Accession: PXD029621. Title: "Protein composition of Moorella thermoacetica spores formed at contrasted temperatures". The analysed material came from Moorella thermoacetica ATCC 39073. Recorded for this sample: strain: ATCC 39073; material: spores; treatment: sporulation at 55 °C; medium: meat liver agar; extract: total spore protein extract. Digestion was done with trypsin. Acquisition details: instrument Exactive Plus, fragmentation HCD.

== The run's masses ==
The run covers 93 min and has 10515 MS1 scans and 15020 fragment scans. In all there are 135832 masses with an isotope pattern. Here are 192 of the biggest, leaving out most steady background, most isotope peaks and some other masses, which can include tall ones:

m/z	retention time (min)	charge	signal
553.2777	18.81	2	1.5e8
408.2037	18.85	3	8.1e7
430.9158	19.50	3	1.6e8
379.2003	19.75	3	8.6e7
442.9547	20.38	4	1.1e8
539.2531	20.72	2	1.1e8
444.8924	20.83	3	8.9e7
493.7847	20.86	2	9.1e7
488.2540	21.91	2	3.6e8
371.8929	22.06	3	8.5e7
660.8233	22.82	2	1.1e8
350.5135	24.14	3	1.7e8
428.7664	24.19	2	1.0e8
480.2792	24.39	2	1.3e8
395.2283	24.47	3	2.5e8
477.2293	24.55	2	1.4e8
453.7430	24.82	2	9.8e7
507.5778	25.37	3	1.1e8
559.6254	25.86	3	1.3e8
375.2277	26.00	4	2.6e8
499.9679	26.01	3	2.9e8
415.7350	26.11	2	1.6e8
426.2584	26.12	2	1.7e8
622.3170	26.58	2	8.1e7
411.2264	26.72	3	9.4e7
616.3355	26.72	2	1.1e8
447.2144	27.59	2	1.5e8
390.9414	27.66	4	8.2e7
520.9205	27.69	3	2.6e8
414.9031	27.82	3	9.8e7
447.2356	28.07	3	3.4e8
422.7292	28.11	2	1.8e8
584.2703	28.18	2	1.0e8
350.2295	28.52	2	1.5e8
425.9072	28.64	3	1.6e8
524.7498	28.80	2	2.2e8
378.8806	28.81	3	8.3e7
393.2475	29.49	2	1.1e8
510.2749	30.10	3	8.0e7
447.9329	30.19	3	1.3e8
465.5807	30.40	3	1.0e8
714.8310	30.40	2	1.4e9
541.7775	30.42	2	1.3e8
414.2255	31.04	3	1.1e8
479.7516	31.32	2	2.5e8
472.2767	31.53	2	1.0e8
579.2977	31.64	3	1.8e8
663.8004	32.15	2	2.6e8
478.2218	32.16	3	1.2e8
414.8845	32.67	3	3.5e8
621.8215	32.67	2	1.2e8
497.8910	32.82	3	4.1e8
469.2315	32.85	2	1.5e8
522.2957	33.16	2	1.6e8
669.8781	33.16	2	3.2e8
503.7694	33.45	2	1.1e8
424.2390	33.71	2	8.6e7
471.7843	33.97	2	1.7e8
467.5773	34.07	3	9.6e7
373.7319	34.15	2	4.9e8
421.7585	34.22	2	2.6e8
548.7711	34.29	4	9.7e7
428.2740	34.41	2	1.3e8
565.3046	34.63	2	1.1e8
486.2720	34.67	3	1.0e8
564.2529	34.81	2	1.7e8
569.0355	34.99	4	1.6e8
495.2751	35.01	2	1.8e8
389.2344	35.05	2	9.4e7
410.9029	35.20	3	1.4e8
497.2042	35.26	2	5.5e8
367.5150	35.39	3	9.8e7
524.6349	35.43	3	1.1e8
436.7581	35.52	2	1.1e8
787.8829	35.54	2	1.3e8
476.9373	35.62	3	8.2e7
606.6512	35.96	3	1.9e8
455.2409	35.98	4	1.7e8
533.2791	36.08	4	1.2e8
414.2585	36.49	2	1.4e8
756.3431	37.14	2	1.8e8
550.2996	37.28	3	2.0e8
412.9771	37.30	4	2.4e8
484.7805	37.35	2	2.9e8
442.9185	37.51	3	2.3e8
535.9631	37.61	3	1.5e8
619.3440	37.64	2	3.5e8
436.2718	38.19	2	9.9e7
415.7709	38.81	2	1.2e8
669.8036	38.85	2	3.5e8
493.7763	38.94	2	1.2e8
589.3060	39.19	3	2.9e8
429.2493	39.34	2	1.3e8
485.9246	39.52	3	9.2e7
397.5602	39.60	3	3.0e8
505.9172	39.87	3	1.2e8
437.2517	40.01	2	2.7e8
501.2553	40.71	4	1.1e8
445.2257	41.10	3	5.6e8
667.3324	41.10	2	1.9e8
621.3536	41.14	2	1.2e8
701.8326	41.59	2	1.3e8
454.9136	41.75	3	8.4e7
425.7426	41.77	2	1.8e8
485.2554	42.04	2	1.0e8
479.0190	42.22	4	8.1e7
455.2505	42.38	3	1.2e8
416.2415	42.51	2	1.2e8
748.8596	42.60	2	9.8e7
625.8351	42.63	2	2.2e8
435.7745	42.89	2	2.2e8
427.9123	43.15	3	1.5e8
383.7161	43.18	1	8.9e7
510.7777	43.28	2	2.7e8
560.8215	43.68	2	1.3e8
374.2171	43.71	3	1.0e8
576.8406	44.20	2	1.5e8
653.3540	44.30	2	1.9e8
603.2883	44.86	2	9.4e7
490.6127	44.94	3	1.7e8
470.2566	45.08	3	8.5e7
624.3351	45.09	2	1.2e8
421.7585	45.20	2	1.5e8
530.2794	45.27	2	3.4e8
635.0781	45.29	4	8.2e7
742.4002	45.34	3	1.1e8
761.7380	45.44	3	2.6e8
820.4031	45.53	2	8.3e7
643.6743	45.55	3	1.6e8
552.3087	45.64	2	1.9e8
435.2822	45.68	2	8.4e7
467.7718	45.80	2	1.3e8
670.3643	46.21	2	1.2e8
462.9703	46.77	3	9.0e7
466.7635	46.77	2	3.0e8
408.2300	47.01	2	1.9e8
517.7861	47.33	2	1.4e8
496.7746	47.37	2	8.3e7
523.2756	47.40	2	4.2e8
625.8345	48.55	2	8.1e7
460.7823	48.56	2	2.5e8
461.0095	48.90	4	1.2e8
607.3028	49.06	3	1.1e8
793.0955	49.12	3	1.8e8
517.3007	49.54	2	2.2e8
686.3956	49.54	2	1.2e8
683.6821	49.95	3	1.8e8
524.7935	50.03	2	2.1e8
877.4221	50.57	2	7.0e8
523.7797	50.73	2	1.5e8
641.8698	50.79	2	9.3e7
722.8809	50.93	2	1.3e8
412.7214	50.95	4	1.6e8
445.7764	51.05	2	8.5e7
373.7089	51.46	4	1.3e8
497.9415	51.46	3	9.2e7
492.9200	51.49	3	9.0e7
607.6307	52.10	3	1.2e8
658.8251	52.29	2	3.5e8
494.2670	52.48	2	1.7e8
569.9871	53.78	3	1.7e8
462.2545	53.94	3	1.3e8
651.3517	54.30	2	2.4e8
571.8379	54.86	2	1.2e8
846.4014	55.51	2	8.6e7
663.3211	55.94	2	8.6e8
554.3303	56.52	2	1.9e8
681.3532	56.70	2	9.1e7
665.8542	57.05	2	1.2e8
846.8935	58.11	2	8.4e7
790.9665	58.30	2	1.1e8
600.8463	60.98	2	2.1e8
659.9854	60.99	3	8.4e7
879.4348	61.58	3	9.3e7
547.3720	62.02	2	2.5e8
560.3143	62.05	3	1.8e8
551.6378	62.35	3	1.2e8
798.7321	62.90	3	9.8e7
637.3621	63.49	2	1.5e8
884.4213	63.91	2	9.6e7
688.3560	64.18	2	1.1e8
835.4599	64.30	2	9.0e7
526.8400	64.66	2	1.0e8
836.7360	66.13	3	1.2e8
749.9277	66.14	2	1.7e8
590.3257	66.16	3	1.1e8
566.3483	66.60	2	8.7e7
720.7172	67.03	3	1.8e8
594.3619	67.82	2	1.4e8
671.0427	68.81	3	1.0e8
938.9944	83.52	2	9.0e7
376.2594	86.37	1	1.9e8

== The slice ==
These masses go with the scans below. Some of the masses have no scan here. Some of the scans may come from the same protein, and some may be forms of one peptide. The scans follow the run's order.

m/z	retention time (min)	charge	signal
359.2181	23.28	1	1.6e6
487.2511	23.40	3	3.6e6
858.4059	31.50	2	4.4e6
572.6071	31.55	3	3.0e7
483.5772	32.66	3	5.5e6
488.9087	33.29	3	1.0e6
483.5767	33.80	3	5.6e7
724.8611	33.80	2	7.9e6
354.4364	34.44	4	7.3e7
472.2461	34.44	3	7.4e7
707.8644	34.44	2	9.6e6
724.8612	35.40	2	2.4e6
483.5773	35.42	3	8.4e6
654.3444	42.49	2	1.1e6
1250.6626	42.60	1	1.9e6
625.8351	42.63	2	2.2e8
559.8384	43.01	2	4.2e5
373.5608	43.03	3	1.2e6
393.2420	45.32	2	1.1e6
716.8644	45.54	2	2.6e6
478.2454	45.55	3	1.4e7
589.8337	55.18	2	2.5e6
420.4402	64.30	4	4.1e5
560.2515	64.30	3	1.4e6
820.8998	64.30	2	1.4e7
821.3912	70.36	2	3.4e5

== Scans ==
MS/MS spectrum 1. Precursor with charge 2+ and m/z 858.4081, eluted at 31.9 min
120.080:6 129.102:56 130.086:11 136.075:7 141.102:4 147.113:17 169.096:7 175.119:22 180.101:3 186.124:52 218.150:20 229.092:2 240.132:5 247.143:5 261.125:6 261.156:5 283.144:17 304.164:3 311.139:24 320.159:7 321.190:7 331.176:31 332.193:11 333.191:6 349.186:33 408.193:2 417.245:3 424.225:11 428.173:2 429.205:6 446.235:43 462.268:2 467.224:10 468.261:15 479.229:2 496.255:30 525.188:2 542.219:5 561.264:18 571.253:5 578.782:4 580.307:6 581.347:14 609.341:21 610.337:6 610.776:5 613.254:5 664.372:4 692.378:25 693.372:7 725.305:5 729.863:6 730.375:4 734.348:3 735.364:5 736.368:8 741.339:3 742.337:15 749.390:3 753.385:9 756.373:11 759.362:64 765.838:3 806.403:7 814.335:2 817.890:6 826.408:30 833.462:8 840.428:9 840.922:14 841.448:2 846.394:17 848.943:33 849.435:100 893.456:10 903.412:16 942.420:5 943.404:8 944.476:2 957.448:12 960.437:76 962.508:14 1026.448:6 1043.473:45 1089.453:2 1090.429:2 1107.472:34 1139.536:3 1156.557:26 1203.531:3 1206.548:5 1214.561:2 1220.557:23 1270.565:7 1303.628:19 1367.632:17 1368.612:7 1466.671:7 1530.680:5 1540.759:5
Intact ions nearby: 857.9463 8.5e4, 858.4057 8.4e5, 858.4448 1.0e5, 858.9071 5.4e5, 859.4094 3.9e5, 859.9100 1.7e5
Annotated peaks:
960.437  y10
759.362  y7
129.102  y1-H2O
186.124  b2
1043.473  y11-CH4SO
446.235  y4
1107.472  y11
349.186  b3
331.176  b3-H2O
496.255  b4
826.408  prec-CH4SO^2+
1156.557  y12-CH4SO
692.378  b6-CH4SO
311.139  internal YF
1220.557  y12
609.341  b5
218.150  y2
1303.628  y13-CH4SO
561.264  y5
1367.632  y13
283.144  internal YF-CO
147.113  y1
846.394  y8
903.412  y9
742.337  y7-NH3
468.261  a4
581.347  a5
957.448  b9
130.086  y1-NH3
424.225  internal YFL
332.193  y3
756.373  b6
893.456  b9-CH4SO
943.404  y10-NH3
136.075  imm. Y
1270.565  b12
169.096  b2-NH3
321.190  a3
429.205  y4-NH3
261.125  internal LM[+15.9949]
120.080  imm. F
542.219  internal PTDNN
610.776  y12^2+
1530.680  y14
942.420  y10-H2O
613.254  internal PTDNNA
578.782  y12-CH4SO^2+
1203.531  y12-NH3
1089.453  y11-H2O
428.173  internal PTDN
408.193  internal FLM[+15.9949]
229.092  internal NN
479.229  b9^2+
Candidate peptides:
1) GKYFLM[+15.9949]GGSPTDNNAK (confident)
From: D-xylose-binding periplasmic protein (Moth_2022, Q2RGX1)

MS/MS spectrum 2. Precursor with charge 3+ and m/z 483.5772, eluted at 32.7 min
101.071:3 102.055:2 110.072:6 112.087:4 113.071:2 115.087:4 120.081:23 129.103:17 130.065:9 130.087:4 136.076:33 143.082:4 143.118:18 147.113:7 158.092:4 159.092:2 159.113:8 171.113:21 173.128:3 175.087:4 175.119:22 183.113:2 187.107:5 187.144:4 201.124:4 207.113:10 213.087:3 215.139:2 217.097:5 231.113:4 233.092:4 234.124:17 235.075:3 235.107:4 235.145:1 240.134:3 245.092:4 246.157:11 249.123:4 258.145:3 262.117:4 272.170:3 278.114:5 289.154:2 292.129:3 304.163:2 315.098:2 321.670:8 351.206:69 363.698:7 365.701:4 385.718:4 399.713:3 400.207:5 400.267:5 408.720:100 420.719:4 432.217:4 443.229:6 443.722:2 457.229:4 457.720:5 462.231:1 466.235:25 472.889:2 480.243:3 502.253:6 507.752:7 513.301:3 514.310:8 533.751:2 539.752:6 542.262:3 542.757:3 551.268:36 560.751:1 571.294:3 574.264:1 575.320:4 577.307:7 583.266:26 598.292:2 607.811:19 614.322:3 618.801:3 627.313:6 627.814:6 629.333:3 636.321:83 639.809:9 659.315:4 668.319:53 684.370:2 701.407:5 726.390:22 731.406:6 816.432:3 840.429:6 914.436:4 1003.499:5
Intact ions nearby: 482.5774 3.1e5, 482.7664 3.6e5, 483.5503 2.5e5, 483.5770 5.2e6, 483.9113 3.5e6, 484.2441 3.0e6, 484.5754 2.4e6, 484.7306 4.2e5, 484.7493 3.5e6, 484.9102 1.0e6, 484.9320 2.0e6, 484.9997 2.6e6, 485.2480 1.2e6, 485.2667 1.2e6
Annotated peaks:
408.720  y6^2+
636.321  y11-CH4SO^2+
351.206  y5^2+
668.319  y11^2+
551.268  y9-CH4SO^2+
583.266  y9^2+
466.235  y7^2+
175.119  y1
171.113  b2
607.811  y10-CH4SO^2+
143.118  a2
639.809  y10^2+
507.752  y8-CH4SO^2+
539.752  y8^2+
457.720  y7-NH3^2+
400.207  y6-NH3^2+
701.407  y5
914.436  y7-NH3
201.124  internal LS
432.217  y3
158.092  y1-NH3
457.229  y7-H2O^2+
659.315  y11-H2O^2+
112.087  imm. R-NH3
816.432  y6
399.713  y6-H2O^2+
258.145  internal GLS
235.075  internal SM[+15.9949]
101.071  imm. Q
240.134  internal GLS-H2O
173.128  internal LS-CO
571.294  y4-NH3
304.163  y2
102.055  imm. E
183.113  internal LS-H2O
574.264  y9-H2O^2+
Candidate peptides:
1) IGLSM[+15.9949]DDLRQER (confident)
From: D-xylose-binding periplasmic protein (Moth_2022, Q2RGX1)

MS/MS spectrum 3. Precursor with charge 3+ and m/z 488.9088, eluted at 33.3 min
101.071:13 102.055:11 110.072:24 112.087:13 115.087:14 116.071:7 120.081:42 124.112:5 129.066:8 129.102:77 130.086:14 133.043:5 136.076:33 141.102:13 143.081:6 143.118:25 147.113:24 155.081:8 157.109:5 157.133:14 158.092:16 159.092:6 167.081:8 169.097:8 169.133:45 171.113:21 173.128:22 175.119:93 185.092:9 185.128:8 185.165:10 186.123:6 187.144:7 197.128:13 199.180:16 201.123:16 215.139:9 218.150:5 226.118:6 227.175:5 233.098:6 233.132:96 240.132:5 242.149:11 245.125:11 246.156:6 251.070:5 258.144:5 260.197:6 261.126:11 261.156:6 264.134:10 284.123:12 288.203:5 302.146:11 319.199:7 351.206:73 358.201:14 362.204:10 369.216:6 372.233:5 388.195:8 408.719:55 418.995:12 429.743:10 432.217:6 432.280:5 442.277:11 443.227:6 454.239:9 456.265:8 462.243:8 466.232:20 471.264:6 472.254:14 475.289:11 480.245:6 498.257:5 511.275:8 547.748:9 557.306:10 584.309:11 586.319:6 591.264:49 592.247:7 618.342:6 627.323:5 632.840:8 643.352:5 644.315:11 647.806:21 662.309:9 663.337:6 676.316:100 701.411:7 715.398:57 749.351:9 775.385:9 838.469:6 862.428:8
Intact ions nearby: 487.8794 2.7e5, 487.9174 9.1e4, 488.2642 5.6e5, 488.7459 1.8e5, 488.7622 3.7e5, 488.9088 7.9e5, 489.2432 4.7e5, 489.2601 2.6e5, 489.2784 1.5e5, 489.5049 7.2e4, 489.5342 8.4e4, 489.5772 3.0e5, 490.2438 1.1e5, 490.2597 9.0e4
Compared with scan 2, this peptide measures about 15.99 Da heavier. The peaks in common include scan 2's b2, y1, y3, y5, y5^2+, y6^2+ and y7^2+. Shifted by that mass, divided by the ion's charge: that scan's y8^2+ to 547.748, y9^2+ to 591.264, y10^2+ to 647.806, y11^2+ to 676.316.
Annotated peaks:
676.316  y11^2+
175.119  y1
351.206  y5^2+
408.719  y6^2+
591.264  y9^2+
143.118  a2
171.113  b2
647.806  y10^2+
466.232  y7^2+
158.092  y1-NH3
112.087  imm. R-NH3
101.071  imm. Q
102.055  imm. E
547.748  y8^2+
701.411  y5
432.217  y3
258.144  internal GLS
240.132  internal GLS-H2O
157.109  y1-H2O
Candidate peptides:
1) IGLSM[+31.9898]DDLRQER (fairly confident)
From: D-xylose-binding periplasmic protein (Moth_2022, Q2RGX1)

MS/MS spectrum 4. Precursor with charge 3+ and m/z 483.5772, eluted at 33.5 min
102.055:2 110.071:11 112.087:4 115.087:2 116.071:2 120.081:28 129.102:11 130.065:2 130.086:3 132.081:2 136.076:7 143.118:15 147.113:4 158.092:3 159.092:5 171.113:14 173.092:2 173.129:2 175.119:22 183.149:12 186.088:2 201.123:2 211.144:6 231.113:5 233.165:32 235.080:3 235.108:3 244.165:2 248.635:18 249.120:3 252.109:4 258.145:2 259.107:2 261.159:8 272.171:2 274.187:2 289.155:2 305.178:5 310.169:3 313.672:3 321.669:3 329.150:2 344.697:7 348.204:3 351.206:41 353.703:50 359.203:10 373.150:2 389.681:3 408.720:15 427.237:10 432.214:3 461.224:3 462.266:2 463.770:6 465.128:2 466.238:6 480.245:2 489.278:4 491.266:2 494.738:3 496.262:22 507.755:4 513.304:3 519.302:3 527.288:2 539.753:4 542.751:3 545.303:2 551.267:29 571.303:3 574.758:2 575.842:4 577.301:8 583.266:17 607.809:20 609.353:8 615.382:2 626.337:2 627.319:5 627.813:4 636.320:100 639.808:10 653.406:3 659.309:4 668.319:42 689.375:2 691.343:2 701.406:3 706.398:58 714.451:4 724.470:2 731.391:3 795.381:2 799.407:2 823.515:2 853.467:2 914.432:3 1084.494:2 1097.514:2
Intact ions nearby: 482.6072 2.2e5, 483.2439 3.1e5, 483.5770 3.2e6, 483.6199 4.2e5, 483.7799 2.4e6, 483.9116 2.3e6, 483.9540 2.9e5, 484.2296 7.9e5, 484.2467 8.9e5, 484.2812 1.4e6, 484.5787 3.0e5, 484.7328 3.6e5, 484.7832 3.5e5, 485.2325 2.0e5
The same precursor as scan 2. Recurring here: scan 2's y5, y5^2+, y6^2+, y7^2+, y8^2+, y9^2+, y10^2+ and y11^2+.
Annotated peaks:
636.320  y11-CH4SO^2+
668.319  y11^2+
351.206  y5^2+
551.267  y9-CH4SO^2+
175.119  y1
607.809  y10-CH4SO^2+
583.266  y9^2+
143.118  a2
408.720  y6^2+
171.113  b2
639.808  y10^2+
466.238  y7^2+
539.753  y8^2+
659.309  y11-H2O^2+
112.087  imm. R-NH3
507.755  y8-CH4SO^2+
158.092  y1-NH3
914.432  y7-NH3
701.406  y5
102.055  imm. E
574.758  y9-NH3^2+
258.145  internal GLS
465.128  internal SM[+15.9949]DD
799.407  y6-NH3
Candidate peptides:
1) IGLSM[+15.9949]DDLRQER (confident)
From: D-xylose-binding periplasmic protein (Moth_2022, Q2RGX1)
Looks chimeric with: IFPLHSPR, charge 2, m/z 483.78; its peaks: b2 261.159, y2 272.171, y3 359.203, y4 496.262, y6 706.398, y7 853.467

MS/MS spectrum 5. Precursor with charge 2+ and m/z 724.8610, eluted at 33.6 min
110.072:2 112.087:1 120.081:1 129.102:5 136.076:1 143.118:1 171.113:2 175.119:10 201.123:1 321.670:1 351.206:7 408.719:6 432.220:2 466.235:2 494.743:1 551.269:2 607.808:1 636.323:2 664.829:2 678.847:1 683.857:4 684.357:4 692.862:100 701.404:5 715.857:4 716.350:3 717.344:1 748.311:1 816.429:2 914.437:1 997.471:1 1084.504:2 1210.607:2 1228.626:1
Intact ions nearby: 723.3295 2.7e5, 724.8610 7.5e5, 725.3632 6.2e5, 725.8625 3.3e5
Same neutral mass as scan 2, at another charge. Recurring here: that scan's b2, y1, y3, y5, y6, y6^2+ and y7^2+.
Annotated peaks:
692.862  prec-CH4SO^2+
175.119  y1
408.719  y6^2+
701.404  y5
715.857  prec-H2O^2+
716.350  prec-NH3^2+
171.113  b2
1210.607  b11-CH4SO
816.429  y6
466.235  y7^2+
432.220  y3
914.437  y7-NH3
143.118  a2
112.087  imm. R-NH3
748.311  b7
Candidate peptides:
1) IGLSM[+15.9949]DDLRQER (confident)
From: D-xylose-binding periplasmic protein (Moth_2022, Q2RGX1)

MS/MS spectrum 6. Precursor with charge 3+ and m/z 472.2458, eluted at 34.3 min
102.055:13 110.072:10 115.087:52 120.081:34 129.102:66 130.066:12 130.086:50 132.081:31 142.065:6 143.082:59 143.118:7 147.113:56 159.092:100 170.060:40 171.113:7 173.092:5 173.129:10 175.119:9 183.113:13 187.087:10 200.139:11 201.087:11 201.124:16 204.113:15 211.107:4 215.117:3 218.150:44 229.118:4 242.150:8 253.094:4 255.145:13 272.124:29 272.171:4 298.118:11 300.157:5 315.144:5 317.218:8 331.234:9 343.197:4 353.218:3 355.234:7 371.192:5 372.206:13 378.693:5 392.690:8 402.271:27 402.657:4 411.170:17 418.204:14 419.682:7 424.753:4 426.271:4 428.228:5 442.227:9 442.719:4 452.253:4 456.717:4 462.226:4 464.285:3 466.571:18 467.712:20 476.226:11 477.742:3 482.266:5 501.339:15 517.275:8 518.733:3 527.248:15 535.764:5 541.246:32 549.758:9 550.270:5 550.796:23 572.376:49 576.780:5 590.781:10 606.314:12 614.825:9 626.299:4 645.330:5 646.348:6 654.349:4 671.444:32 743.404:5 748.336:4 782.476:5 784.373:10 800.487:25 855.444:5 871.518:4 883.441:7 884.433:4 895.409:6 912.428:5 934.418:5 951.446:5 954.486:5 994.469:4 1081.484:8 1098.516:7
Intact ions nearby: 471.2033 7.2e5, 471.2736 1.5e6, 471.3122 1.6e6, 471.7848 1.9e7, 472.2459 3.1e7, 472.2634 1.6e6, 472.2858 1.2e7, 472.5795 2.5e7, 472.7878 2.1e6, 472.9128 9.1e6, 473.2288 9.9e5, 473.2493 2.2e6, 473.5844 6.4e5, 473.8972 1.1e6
Annotated peaks:
159.092  imm. W
129.102  y1-H2O
147.113  y1
130.086  y1-NH3
218.150  y2
120.081  imm. F
541.246  b8-NH3^2+
550.796  y9^2+
467.712  b7-NH3^2+
466.571  prec-NH3^3+
411.170  b6-NH3^2+
201.124  y2-NH3
606.314  y10-NH3^2+
298.118  b2-NH3
200.139  y2-H2O
476.226  b7^2+
110.072  imm. H
590.781  b9-NH3^2+
614.825  y10^2+
549.758  b8^2+
317.218  y3
1081.484  b8-NH3
419.682  b6^2+
1098.516  b8
934.418  b7-NH3
315.144  b2
951.446  b7
482.266  y8^2+
626.299  b10-NH3^2+
424.753  y7^2+
464.285  y4
Candidate peptides:
1) WQHDRDLFVAK (confident)
From: D-xylose-binding periplasmic protein (Moth_2022, Q2RGX1)
Looks chimeric with: AAEVAVALAK, charge 2, m/z 471.78; its peaks: b2 143.082, b3 272.124, y3 331.234, b4 371.192, y4 402.271, b5 442.227, y5 501.339, y6 572.376, y7 671.444, y8 800.487

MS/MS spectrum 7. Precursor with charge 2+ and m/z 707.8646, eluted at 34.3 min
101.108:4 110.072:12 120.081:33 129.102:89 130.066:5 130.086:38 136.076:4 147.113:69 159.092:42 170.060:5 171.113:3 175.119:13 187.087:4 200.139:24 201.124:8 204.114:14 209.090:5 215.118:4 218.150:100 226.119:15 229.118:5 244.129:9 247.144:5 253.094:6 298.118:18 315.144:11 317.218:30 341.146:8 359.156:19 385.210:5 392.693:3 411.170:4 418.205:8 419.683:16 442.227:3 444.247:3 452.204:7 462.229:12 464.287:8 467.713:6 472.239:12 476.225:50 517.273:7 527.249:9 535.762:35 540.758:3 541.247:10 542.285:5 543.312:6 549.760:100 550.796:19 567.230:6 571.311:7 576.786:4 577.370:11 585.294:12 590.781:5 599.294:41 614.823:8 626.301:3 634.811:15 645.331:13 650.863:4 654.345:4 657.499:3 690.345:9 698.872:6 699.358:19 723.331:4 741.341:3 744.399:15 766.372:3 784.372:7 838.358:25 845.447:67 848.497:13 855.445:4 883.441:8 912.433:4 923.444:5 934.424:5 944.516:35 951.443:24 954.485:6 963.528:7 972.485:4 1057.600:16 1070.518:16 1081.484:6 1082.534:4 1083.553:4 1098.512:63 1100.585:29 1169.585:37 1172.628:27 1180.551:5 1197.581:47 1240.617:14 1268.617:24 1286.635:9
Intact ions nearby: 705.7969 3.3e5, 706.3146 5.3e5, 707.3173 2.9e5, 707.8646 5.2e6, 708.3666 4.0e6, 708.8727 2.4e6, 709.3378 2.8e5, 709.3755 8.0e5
Same neutral mass as scan 6, in a different charge state and at about the same time. The peaks in common include scan 6's b8, b8^2+, y1, y2, y3, y4, y9^2+ and y10^2+.
Annotated peaks:
218.150  y2
549.760  b8^2+
129.102  y1-H2O
147.113  y1
1098.512  b8
476.225  b7^2+
1197.581  b9
159.092  imm. W
599.294  b9^2+
130.086  y1-NH3
1169.585  a9
120.081  imm. F
317.218  y3
1100.585  y9
838.358  b6
1268.617  b10
951.443  b7
200.139  y2-H2O
550.796  y9^2+
699.358  prec-NH3^2+
298.118  b2-NH3
1070.518  a8
419.683  b6^2+
634.811  b10^2+
1240.617  a10
848.497  y7
110.072  imm. H
577.370  y5
315.144  b2
541.247  b8-NH3^2+
201.124  y2-NH3
614.823  y10^2+
464.287  y4
963.528  y8
452.204  b3
1081.484  b8-NH3
567.230  b4
253.094  internal HD
467.713  b7-NH3^2+
590.781  b9-NH3^2+
923.444  a7
247.144  internal FV
1180.551  b9-NH3
229.118  internal DL
542.285  y9-NH3^2+
934.424  b7-NH3
101.108  imm. K
1083.553  y9-NH3
723.331  b5
411.170  b6-NH3^2+
540.758  b8-H2O^2+
626.301  b10-NH3^2+
171.113  internal VA
Candidate peptides:
1) WQHDRDLFVAK (confident)
From: D-xylose-binding periplasmic protein (Moth_2022, Q2RGX1)

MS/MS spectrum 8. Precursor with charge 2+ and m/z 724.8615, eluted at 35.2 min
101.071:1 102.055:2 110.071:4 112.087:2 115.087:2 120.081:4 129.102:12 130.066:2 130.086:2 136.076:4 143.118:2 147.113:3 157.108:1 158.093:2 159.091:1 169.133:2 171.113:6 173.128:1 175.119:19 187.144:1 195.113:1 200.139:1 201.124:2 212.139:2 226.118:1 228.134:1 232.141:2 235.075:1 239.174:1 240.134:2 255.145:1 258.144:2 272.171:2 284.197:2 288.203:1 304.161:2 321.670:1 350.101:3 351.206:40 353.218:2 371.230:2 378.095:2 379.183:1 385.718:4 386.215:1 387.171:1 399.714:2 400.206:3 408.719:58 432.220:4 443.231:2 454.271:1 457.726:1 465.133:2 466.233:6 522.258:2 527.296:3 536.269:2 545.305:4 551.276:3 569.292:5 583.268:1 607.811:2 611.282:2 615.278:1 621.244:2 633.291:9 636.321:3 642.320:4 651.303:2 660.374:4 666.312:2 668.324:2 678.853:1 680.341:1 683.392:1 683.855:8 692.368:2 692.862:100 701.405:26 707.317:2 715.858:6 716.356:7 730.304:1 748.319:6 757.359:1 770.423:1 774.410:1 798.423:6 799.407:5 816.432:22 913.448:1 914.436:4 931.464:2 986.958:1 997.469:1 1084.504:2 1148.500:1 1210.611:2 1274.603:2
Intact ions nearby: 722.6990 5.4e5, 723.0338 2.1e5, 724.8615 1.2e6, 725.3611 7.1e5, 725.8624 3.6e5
Same precursor as scan 5, but 2 min later. The peaks in common include that scan's b2, b7, y1, y3, y5, y6, y6^2+ and y7^2+.
Annotated peaks:
692.862  prec-CH4SO^2+
408.719  y6^2+
701.405  y5
816.432  y6
175.119  y1
633.291  b6
716.356  prec-H2O^2+ iso1
748.319  b7
715.858  prec-H2O^2+
466.233  y7^2+
171.113  b2
798.423  y6-H2O
569.292  b6-CH4SO
799.407  y6-NH3
432.220  y3
914.436  y7-NH3
527.296  internal LRQE
636.321  y11-CH4SO^2+
400.206  y6-NH3^2+
350.101  internal SM[+15.9949]D
143.118  a2
158.093  y1-NH3
201.124  internal LS
112.087  imm. R-NH3
371.230  b4
240.134  internal GLS-H2O
1210.611  b11-CH4SO
931.464  y7
399.714  y6-H2O^2+
378.095  internal M[+15.9949]DD
304.161  y2
1274.603  b11
668.324  y11^2+
353.218  b4-H2O
258.144  internal GLS
284.197  b3
102.055  imm. E
101.071  imm. Q
683.392  y5-H2O
913.448  y7-H2O
583.268  y9^2+
1148.500  y9-NH3
235.075  internal SM[+15.9949]
173.128  internal LS-CO
615.278  b6-H2O
730.304  b7-H2O
157.108  y1-H2O
Candidate peptides:
1) IGLSM[+15.9949]DDLRQER (confident)
From: D-xylose-binding periplasmic protein (Moth_2022, Q2RGX1)

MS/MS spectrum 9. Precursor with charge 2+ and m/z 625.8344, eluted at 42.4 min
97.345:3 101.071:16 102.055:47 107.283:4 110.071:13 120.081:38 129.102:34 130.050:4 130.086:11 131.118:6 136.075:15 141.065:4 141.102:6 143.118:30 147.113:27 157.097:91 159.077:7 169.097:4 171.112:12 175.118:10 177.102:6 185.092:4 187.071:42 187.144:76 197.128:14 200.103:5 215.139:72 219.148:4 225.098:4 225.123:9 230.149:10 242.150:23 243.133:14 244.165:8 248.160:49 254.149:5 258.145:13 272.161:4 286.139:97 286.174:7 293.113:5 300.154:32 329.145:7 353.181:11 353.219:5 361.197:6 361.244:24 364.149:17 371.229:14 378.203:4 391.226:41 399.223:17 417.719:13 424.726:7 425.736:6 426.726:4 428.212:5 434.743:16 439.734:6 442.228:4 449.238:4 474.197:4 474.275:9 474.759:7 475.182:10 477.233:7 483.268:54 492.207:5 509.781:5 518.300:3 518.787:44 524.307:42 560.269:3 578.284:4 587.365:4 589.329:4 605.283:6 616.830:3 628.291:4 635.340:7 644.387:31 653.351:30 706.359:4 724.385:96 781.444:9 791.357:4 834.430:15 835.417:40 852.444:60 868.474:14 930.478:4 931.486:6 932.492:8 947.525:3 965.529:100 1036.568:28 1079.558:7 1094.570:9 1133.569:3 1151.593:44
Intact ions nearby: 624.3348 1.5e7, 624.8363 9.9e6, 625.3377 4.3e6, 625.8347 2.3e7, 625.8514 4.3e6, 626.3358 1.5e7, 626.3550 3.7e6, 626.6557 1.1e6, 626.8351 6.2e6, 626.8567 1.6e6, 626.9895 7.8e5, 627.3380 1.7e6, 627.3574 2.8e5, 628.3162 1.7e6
Annotated peaks:
965.529  y8
286.139  b3
724.385  y6
157.097  b2
187.144  internal LT-CO
215.139  internal LT
852.444  y7
483.268  y8^2+
248.160  y2
102.055  imm. E
1151.593  y10
524.307  y4
187.071  internal GE
835.417  y7-NH3
129.102  a2
300.154  internal GEL
653.351  y5
147.113  y1
361.244  y3
242.150  internal LQ
364.149  internal AEY
399.223  b4
101.071  imm. Q
136.075  imm. Y
834.430  y7-H2O
371.229  a4
243.133  internal EL
197.128  internal LT-H2O
258.145  a3
417.719  y7-H2O^2+
130.086  y1-NH3
230.149  y2-H2O
1094.570  y9
225.123  internal EL-H2O
329.145  internal QAE
159.077  internal GE-CO
477.233  internal AEYL
635.340  y5-H2O
474.759  y8-NH3^2+
492.207  internal QAEY
428.212  internal GELQ
200.103  internal QA
293.113  internal EY
442.228  internal ELQA
426.726  y7^2+
378.203  internal YLT
947.525  y8-H2O
616.830  prec-H2O^2+
Candidate peptides:
1) VGELQAEYLTK (confident)
From: D-xylose-binding periplasmic protein (Moth_2022, Q2RGX1)

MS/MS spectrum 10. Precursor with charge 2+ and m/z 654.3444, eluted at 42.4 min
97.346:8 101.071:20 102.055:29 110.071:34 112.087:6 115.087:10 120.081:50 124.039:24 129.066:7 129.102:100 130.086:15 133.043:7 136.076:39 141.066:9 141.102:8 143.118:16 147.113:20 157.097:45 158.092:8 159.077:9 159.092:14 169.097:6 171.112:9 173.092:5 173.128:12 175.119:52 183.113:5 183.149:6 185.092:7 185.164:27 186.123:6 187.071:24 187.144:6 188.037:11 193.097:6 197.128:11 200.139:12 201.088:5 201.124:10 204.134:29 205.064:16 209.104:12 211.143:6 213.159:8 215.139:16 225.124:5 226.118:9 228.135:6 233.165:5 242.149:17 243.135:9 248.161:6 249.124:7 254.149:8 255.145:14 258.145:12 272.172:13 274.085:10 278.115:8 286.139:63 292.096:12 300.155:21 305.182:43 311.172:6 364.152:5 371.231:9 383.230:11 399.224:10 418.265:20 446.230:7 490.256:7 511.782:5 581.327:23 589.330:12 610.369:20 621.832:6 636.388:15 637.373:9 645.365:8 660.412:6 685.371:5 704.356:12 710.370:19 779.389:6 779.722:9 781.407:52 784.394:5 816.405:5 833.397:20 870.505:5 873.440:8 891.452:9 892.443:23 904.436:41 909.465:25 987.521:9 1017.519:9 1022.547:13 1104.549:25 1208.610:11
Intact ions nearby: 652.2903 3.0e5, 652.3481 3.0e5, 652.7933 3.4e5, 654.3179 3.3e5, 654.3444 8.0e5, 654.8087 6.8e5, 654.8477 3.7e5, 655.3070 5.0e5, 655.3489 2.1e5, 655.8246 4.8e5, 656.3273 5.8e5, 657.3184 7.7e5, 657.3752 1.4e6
Annotated peaks: -
Candidate peptides: no peptide assigned

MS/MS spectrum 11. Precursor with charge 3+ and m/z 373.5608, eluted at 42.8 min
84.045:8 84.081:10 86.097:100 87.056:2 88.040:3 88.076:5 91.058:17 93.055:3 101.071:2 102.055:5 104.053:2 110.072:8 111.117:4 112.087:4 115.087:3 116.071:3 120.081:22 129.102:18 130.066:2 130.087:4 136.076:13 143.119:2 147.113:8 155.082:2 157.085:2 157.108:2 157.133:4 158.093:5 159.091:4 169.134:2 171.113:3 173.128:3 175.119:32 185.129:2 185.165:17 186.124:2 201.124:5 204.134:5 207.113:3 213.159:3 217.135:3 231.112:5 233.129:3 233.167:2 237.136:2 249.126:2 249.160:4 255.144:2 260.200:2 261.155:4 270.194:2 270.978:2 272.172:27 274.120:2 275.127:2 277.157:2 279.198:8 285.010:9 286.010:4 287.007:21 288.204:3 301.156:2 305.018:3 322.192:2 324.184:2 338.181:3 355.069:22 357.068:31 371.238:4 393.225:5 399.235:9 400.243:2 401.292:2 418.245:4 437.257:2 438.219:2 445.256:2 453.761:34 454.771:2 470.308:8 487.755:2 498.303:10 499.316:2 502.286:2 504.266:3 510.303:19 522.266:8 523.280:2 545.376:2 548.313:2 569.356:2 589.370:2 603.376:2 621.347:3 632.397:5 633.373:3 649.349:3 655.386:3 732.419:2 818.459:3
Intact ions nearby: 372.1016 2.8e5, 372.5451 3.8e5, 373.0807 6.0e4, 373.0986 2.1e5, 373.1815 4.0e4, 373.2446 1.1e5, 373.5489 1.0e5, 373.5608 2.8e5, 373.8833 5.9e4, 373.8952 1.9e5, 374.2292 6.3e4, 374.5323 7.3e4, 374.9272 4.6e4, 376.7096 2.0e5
Annotated peaks:
86.097  imm. L/I
453.761  y7^2+
175.119  y1
510.303  y8^2+
185.165  a2
136.076  imm. Y
279.198  y4^2+
158.093  y1-NH3
112.087  imm. R-NH3
418.245  y6^2+
213.159  b2
818.459  y6-NH3
655.386  y5-NH3
288.204  y2
88.040  imm. D
157.108  y1-H2O
401.292  y3
Candidate peptides:
1) VLAYDRLIR (confident)
From: D-xylose-binding periplasmic protein (Moth_2022, Q2RGX1)
Looks chimeric with: RLEVVEAFR, charge 3, m/z 373.55; its peaks: b2 270.194, y3 393.225, b3 399.235, b4 498.303, y4 522.266

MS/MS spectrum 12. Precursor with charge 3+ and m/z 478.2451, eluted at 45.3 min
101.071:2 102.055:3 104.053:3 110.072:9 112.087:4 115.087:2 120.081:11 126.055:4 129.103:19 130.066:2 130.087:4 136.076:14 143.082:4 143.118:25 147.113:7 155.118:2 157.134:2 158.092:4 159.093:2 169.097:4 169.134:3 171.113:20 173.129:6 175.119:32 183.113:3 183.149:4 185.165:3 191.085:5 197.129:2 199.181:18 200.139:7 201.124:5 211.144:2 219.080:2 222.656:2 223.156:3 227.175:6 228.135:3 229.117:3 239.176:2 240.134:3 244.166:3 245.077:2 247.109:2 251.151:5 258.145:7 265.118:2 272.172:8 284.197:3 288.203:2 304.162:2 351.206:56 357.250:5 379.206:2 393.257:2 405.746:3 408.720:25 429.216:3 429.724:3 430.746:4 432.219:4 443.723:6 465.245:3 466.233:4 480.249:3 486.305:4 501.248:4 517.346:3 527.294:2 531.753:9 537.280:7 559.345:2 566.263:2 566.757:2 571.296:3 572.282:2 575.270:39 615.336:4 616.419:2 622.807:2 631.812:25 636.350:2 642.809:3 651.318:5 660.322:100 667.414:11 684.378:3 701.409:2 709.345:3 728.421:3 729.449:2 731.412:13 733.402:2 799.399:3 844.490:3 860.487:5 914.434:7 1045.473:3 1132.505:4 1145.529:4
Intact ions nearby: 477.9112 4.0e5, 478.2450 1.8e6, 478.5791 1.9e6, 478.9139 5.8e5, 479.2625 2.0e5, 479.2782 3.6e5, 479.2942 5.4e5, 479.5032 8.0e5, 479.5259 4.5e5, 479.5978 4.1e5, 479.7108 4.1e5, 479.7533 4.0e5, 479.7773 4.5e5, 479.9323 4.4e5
Against scan 5, this peptide measures about 15.99 Da lighter. The peaks in common include that scan's b2, y1, y3, y5, y6^2+ and y7^2+.
Annotated peaks:
660.322  y11^2+
351.206  y5^2+
575.270  y9^2+
175.119  y1
143.118  a2
631.812  y10^2+
408.720  y6^2+
171.113  b2
531.753  y8^2+
914.434  y7-NH3
258.145  internal GLS
173.129  internal LS-CO
201.124  internal LS
191.085  internal SM-CO
651.318  y11-H2O^2+
1132.505  y9-NH3
466.233  y7^2+
112.087  imm. R-NH3
432.219  y3
158.092  y1-NH3
571.296  y4-NH3
229.117  internal DL
284.197  b3
684.378  y5-NH3
183.113  internal LS-H2O
102.055  imm. E
799.399  y6-NH3
1045.473  y8-NH3
104.053  imm. M
240.134  internal GLS-H2O
219.080  internal SM
101.071  imm. Q
622.807  y10-H2O^2+
701.409  y5
566.757  y9-NH3^2+
304.162  y2
566.263  y9-H2O^2+
527.294  internal LRQE
Candidate peptides:
1) IGLSMDDLRQER (confident)
From: D-xylose-binding periplasmic protein (Moth_2022, Q2RGX1)

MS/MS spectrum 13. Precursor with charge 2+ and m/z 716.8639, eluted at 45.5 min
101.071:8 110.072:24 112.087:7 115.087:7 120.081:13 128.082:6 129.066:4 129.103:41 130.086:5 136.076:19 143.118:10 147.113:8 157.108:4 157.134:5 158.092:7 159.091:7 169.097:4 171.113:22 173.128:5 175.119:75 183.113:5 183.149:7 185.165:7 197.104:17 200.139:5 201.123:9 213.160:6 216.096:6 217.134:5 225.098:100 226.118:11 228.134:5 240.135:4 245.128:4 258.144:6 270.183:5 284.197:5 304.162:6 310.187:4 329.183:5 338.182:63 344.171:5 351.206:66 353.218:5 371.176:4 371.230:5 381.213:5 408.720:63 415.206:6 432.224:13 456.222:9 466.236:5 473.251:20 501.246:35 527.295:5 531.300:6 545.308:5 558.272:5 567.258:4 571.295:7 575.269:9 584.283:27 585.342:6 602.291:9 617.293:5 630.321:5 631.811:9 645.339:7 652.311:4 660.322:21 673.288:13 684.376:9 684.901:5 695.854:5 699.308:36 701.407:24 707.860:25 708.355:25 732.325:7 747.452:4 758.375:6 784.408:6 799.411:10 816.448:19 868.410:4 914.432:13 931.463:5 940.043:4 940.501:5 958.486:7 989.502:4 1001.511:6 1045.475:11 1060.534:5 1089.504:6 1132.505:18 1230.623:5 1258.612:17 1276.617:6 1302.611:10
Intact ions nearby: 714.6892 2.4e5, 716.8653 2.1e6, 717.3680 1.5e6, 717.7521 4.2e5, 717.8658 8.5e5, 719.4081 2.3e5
The same neutral mass as scan 12, in a different charge state and at about the same time. Recurring here: that scan's y2, y3, y5, y6^2+, y7^2+, y9^2+, y10^2+ and y11^2+.
Annotated peaks:
175.119  y1
408.720  y6^2+
708.355  prec-NH3^2+
707.860  prec-H2O^2+
701.407  y5
171.113  b2
660.322  y11^2+
1132.505  y9-NH3
1258.612  b11
432.224  y3
914.432  y7-NH3
1045.475  y8-NH3
799.411  y6-NH3
143.118  a2
1302.611  y11-NH3
575.269  y9^2+
684.376  y5-NH3
631.811  y10^2+
101.071  imm. Q
112.087  imm. R-NH3
158.092  y1-NH3
571.295  y4-NH3
732.325  b7
304.162  y2
258.144  internal GLS
1001.511  b9
1230.623  a11
284.197  b3
353.218  b4-H2O
617.293  b6
371.230  b4
466.236  y7^2+
527.295  internal LRQE
931.463  y7
240.135  internal GLS-H2O
157.108  y1-H2O
Candidate peptides:
1) IGLSMDDLRQER (confident)
From: D-xylose-binding periplasmic protein (Moth_2022, Q2RGX1)

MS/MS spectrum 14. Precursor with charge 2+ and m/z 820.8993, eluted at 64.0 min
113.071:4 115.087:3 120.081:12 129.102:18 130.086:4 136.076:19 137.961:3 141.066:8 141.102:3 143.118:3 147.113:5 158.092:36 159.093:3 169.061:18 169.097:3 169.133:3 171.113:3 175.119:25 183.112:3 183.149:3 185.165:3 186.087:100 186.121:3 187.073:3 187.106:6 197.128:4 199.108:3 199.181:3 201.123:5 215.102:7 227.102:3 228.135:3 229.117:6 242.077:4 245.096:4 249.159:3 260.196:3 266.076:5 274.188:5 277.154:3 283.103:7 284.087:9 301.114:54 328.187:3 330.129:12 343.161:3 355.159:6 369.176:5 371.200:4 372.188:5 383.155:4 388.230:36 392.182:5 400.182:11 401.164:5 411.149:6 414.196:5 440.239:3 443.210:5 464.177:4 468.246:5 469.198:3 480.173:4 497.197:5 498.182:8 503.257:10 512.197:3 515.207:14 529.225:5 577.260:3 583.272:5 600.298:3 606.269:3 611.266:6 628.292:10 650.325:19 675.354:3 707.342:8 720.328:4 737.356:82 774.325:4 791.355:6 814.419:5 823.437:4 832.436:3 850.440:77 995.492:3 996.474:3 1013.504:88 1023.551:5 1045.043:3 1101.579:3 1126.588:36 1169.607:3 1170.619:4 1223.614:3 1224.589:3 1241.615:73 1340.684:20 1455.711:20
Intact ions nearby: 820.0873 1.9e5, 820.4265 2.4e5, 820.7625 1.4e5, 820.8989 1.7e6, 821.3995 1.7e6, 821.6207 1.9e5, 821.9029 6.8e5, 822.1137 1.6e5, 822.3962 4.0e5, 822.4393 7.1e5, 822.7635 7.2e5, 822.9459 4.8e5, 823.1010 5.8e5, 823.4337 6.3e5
Annotated peaks:
186.087  b2
1013.504  y8
737.356  y6
850.440  y7
1241.615  y10
301.114  b3
1126.588  y9
388.230  y3
158.092  a2
175.119  y1
1340.684  y11
1455.711  y12
650.325  y5
136.076  imm. Y
169.061  b2-NH3
515.207  b5
330.129  internal DVD
120.081  imm. F
400.182  b4
628.292  b6
503.257  y4
284.087  b3-NH3
498.182  b5-NH3
215.102  internal DV
283.103  b3-H2O
187.106  internal DV-CO
791.355  b7
229.117  internal DL
611.266  b6-NH3
372.188  a4
201.123  internal IS
392.182  internal DLY
443.210  internal DVDL
401.164  internal ADVD
497.197  b5-H2O
274.188  y2
774.325  b7-NH3
383.155  b4-NH3
371.200  y3-NH3
720.328  y6-NH3
464.177  internal SFDN
277.154  internal LY
1224.589  y10-NH3
187.073  internal AD
328.187  internal VDL
600.298  a6
996.474  y8-NH3
832.436  y7-H2O
249.159  internal LY-CO
1223.614  y10-H2O
995.492  y8-H2O
183.112  internal IS-H2O
Candidate peptides:
1) NADVDLYISFDNVR (confident)
From: D-xylose-binding periplasmic protein (Moth_2022, Q2RGX1)

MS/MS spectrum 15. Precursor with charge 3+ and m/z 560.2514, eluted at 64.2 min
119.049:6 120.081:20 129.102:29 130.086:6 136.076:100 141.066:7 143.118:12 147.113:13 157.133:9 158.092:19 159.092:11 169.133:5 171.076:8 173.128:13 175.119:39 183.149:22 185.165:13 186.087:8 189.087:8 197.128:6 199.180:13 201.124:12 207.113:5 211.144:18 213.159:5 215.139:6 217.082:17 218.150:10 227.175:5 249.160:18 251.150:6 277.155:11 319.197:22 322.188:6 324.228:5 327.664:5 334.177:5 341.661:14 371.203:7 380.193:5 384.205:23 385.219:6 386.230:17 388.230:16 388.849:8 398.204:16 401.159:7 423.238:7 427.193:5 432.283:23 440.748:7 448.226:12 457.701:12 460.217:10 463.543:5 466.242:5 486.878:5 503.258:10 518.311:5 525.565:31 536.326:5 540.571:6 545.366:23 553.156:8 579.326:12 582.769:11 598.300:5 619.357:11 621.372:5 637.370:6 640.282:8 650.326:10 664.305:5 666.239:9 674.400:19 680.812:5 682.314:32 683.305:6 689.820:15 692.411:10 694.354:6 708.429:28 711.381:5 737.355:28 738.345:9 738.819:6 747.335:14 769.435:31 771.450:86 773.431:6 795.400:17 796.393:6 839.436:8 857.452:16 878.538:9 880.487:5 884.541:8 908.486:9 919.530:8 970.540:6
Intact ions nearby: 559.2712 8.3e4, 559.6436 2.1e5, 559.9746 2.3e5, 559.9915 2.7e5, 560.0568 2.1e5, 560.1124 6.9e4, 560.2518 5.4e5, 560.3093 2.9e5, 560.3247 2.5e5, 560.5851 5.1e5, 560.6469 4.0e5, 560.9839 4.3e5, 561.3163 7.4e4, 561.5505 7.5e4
Against scan 14, the neutral mass is about 37.95 Da heavier. The peaks in common include that scan's b2, y1, y3, y4, y5 and y6. Moved by the same mass: scan 14's b5 to 553.156, b6 to 666.239.
Annotated peaks:
136.076  imm. Y
175.119  y1
737.355  y6
120.081  imm. F
158.092  a2
388.230  y3
689.820  y11^2+
747.335  y12^2+
503.258  y4
650.326  y5
460.217  y11^3+
666.239  b6
553.156  b5
640.282  y10^2+
186.087  b2
371.203  y3-NH3
738.819  y12-NH3^2+
680.812  y11-H2O^2+
Candidate peptides:
1) NADVDLYISFDNVR + a calcium ion in place of two protons (+37.947 Da) (site open) (fairly confident)
From: D-xylose-binding periplasmic protein (Moth_2022, Q2RGX1)

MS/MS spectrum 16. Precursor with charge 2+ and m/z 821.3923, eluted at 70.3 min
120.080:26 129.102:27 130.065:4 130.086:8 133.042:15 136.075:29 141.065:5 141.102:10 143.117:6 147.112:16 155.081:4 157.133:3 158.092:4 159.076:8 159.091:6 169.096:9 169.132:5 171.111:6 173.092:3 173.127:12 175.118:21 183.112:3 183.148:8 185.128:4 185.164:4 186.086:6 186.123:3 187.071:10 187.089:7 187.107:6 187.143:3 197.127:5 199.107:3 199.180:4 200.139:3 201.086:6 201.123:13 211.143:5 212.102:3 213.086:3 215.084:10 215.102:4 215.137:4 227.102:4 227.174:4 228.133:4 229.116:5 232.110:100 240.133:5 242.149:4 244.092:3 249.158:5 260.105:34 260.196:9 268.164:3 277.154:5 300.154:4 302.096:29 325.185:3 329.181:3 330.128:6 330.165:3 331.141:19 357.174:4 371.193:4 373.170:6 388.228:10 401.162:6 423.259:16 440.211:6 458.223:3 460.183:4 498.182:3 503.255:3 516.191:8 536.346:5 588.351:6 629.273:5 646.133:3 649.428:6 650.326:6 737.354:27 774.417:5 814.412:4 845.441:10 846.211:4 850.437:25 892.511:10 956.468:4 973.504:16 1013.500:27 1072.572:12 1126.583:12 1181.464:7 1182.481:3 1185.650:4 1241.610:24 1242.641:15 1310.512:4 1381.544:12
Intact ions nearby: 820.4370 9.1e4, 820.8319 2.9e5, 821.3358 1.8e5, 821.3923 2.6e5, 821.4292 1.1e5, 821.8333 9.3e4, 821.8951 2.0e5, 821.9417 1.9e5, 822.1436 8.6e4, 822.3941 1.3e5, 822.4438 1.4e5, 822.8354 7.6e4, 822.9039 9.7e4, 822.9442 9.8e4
Against scan 14, this peptide measures about 0.99 Da heavier. The peaks in common include that scan's y3, y4, y5, y6, y7, y8, y9 and y10. Shifted by that mass: that scan's b2 to 187.071, b3 to 302.096, b4 to 401.162, b5 to 516.191, b6 to 629.273.
Annotated peaks:
302.096  b3
136.075  imm. Y
1013.500  y8
737.354  y6
120.080  imm. F
850.437  y7
1241.610  y10
175.118  y1
1126.583  y9
388.228  y3
187.071  b2
159.076  a2
516.191  b5
650.326  y5
330.128  internal DVD
373.170  a4
401.162  b4
629.273  b6
158.092  y1-NH3
498.182  b5-H2O
503.255  y4
Candidate peptides:
1) N[+0.9840]ADVDLYISFDNVR (confident)
From: D-xylose-binding periplasmic protein (Moth_2022, Q2RGX1)

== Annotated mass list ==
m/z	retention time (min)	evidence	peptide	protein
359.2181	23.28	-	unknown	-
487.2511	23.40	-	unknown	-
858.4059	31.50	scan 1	GKYFLM[+15.9949]GGSPTDNNAK	D-xylose-binding periplasmic protein (Q2RGX1)
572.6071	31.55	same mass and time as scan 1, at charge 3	GKYFLM[+15.9949]GGSPTDNNAK	D-xylose-binding periplasmic protein (Q2RGX1)
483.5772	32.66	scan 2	IGLSM[+15.9949]DDLRQER	D-xylose-binding periplasmic protein (Q2RGX1)
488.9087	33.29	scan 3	IGLSM[+31.9898]DDLRQER	D-xylose-binding periplasmic protein (Q2RGX1)
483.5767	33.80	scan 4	IGLSM[+15.9949]DDLRQER	D-xylose-binding periplasmic protein (Q2RGX1)
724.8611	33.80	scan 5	IGLSM[+15.9949]DDLRQER	D-xylose-binding periplasmic protein (Q2RGX1)
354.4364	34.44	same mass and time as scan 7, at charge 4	WQHDRDLFVAK	D-xylose-binding periplasmic protein (Q2RGX1)
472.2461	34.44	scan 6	WQHDRDLFVAK	D-xylose-binding periplasmic protein (Q2RGX1)
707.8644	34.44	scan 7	WQHDRDLFVAK	D-xylose-binding periplasmic protein (Q2RGX1)
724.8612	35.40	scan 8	IGLSM[+15.9949]DDLRQER	D-xylose-binding periplasmic protein (Q2RGX1)
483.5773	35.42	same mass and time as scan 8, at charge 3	IGLSM[+15.9949]DDLRQER	D-xylose-binding periplasmic protein (Q2RGX1)
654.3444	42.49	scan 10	unknown	-
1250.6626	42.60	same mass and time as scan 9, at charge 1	VGELQAEYLTK	D-xylose-binding periplasmic protein (Q2RGX1)
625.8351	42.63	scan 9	VGELQAEYLTK	D-xylose-binding periplasmic protein (Q2RGX1)
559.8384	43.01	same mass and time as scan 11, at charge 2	VLAYDRLIR	D-xylose-binding periplasmic protein (Q2RGX1)
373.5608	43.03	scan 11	VLAYDRLIR	D-xylose-binding periplasmic protein (Q2RGX1)
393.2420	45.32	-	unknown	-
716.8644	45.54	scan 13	IGLSMDDLRQER	D-xylose-binding periplasmic protein (Q2RGX1)
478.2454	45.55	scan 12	IGLSMDDLRQER	D-xylose-binding periplasmic protein (Q2RGX1)
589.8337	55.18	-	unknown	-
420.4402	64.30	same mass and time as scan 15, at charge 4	NADVDLYISFDNVR + a calcium ion in place of two protons (+37.947 Da) (site open)	D-xylose-binding periplasmic protein (Q2RGX1)
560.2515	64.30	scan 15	NADVDLYISFDNVR, carrying a calcium ion in place of two protons (+37.947 Da) at an undetermined site	D-xylose-binding periplasmic protein (Q2RGX1)
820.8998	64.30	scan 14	NADVDLYISFDNVR	D-xylose-binding periplasmic protein (Q2RGX1)
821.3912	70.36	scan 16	N[+0.9840]ADVDLYISFDNVR	D-xylose-binding periplasmic protein (Q2RGX1)

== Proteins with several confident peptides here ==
- Scans 1, 2, 3, 4, 5, 6, 7, 8, 9, 11, 12, 13, 14, 15 and 16: 6 peptides of D-xylose-binding periplasmic protein (Moth_2022, Q2RGX1). These scans cover residues 51-73, 132-165 and 170-185 of its 381 residues.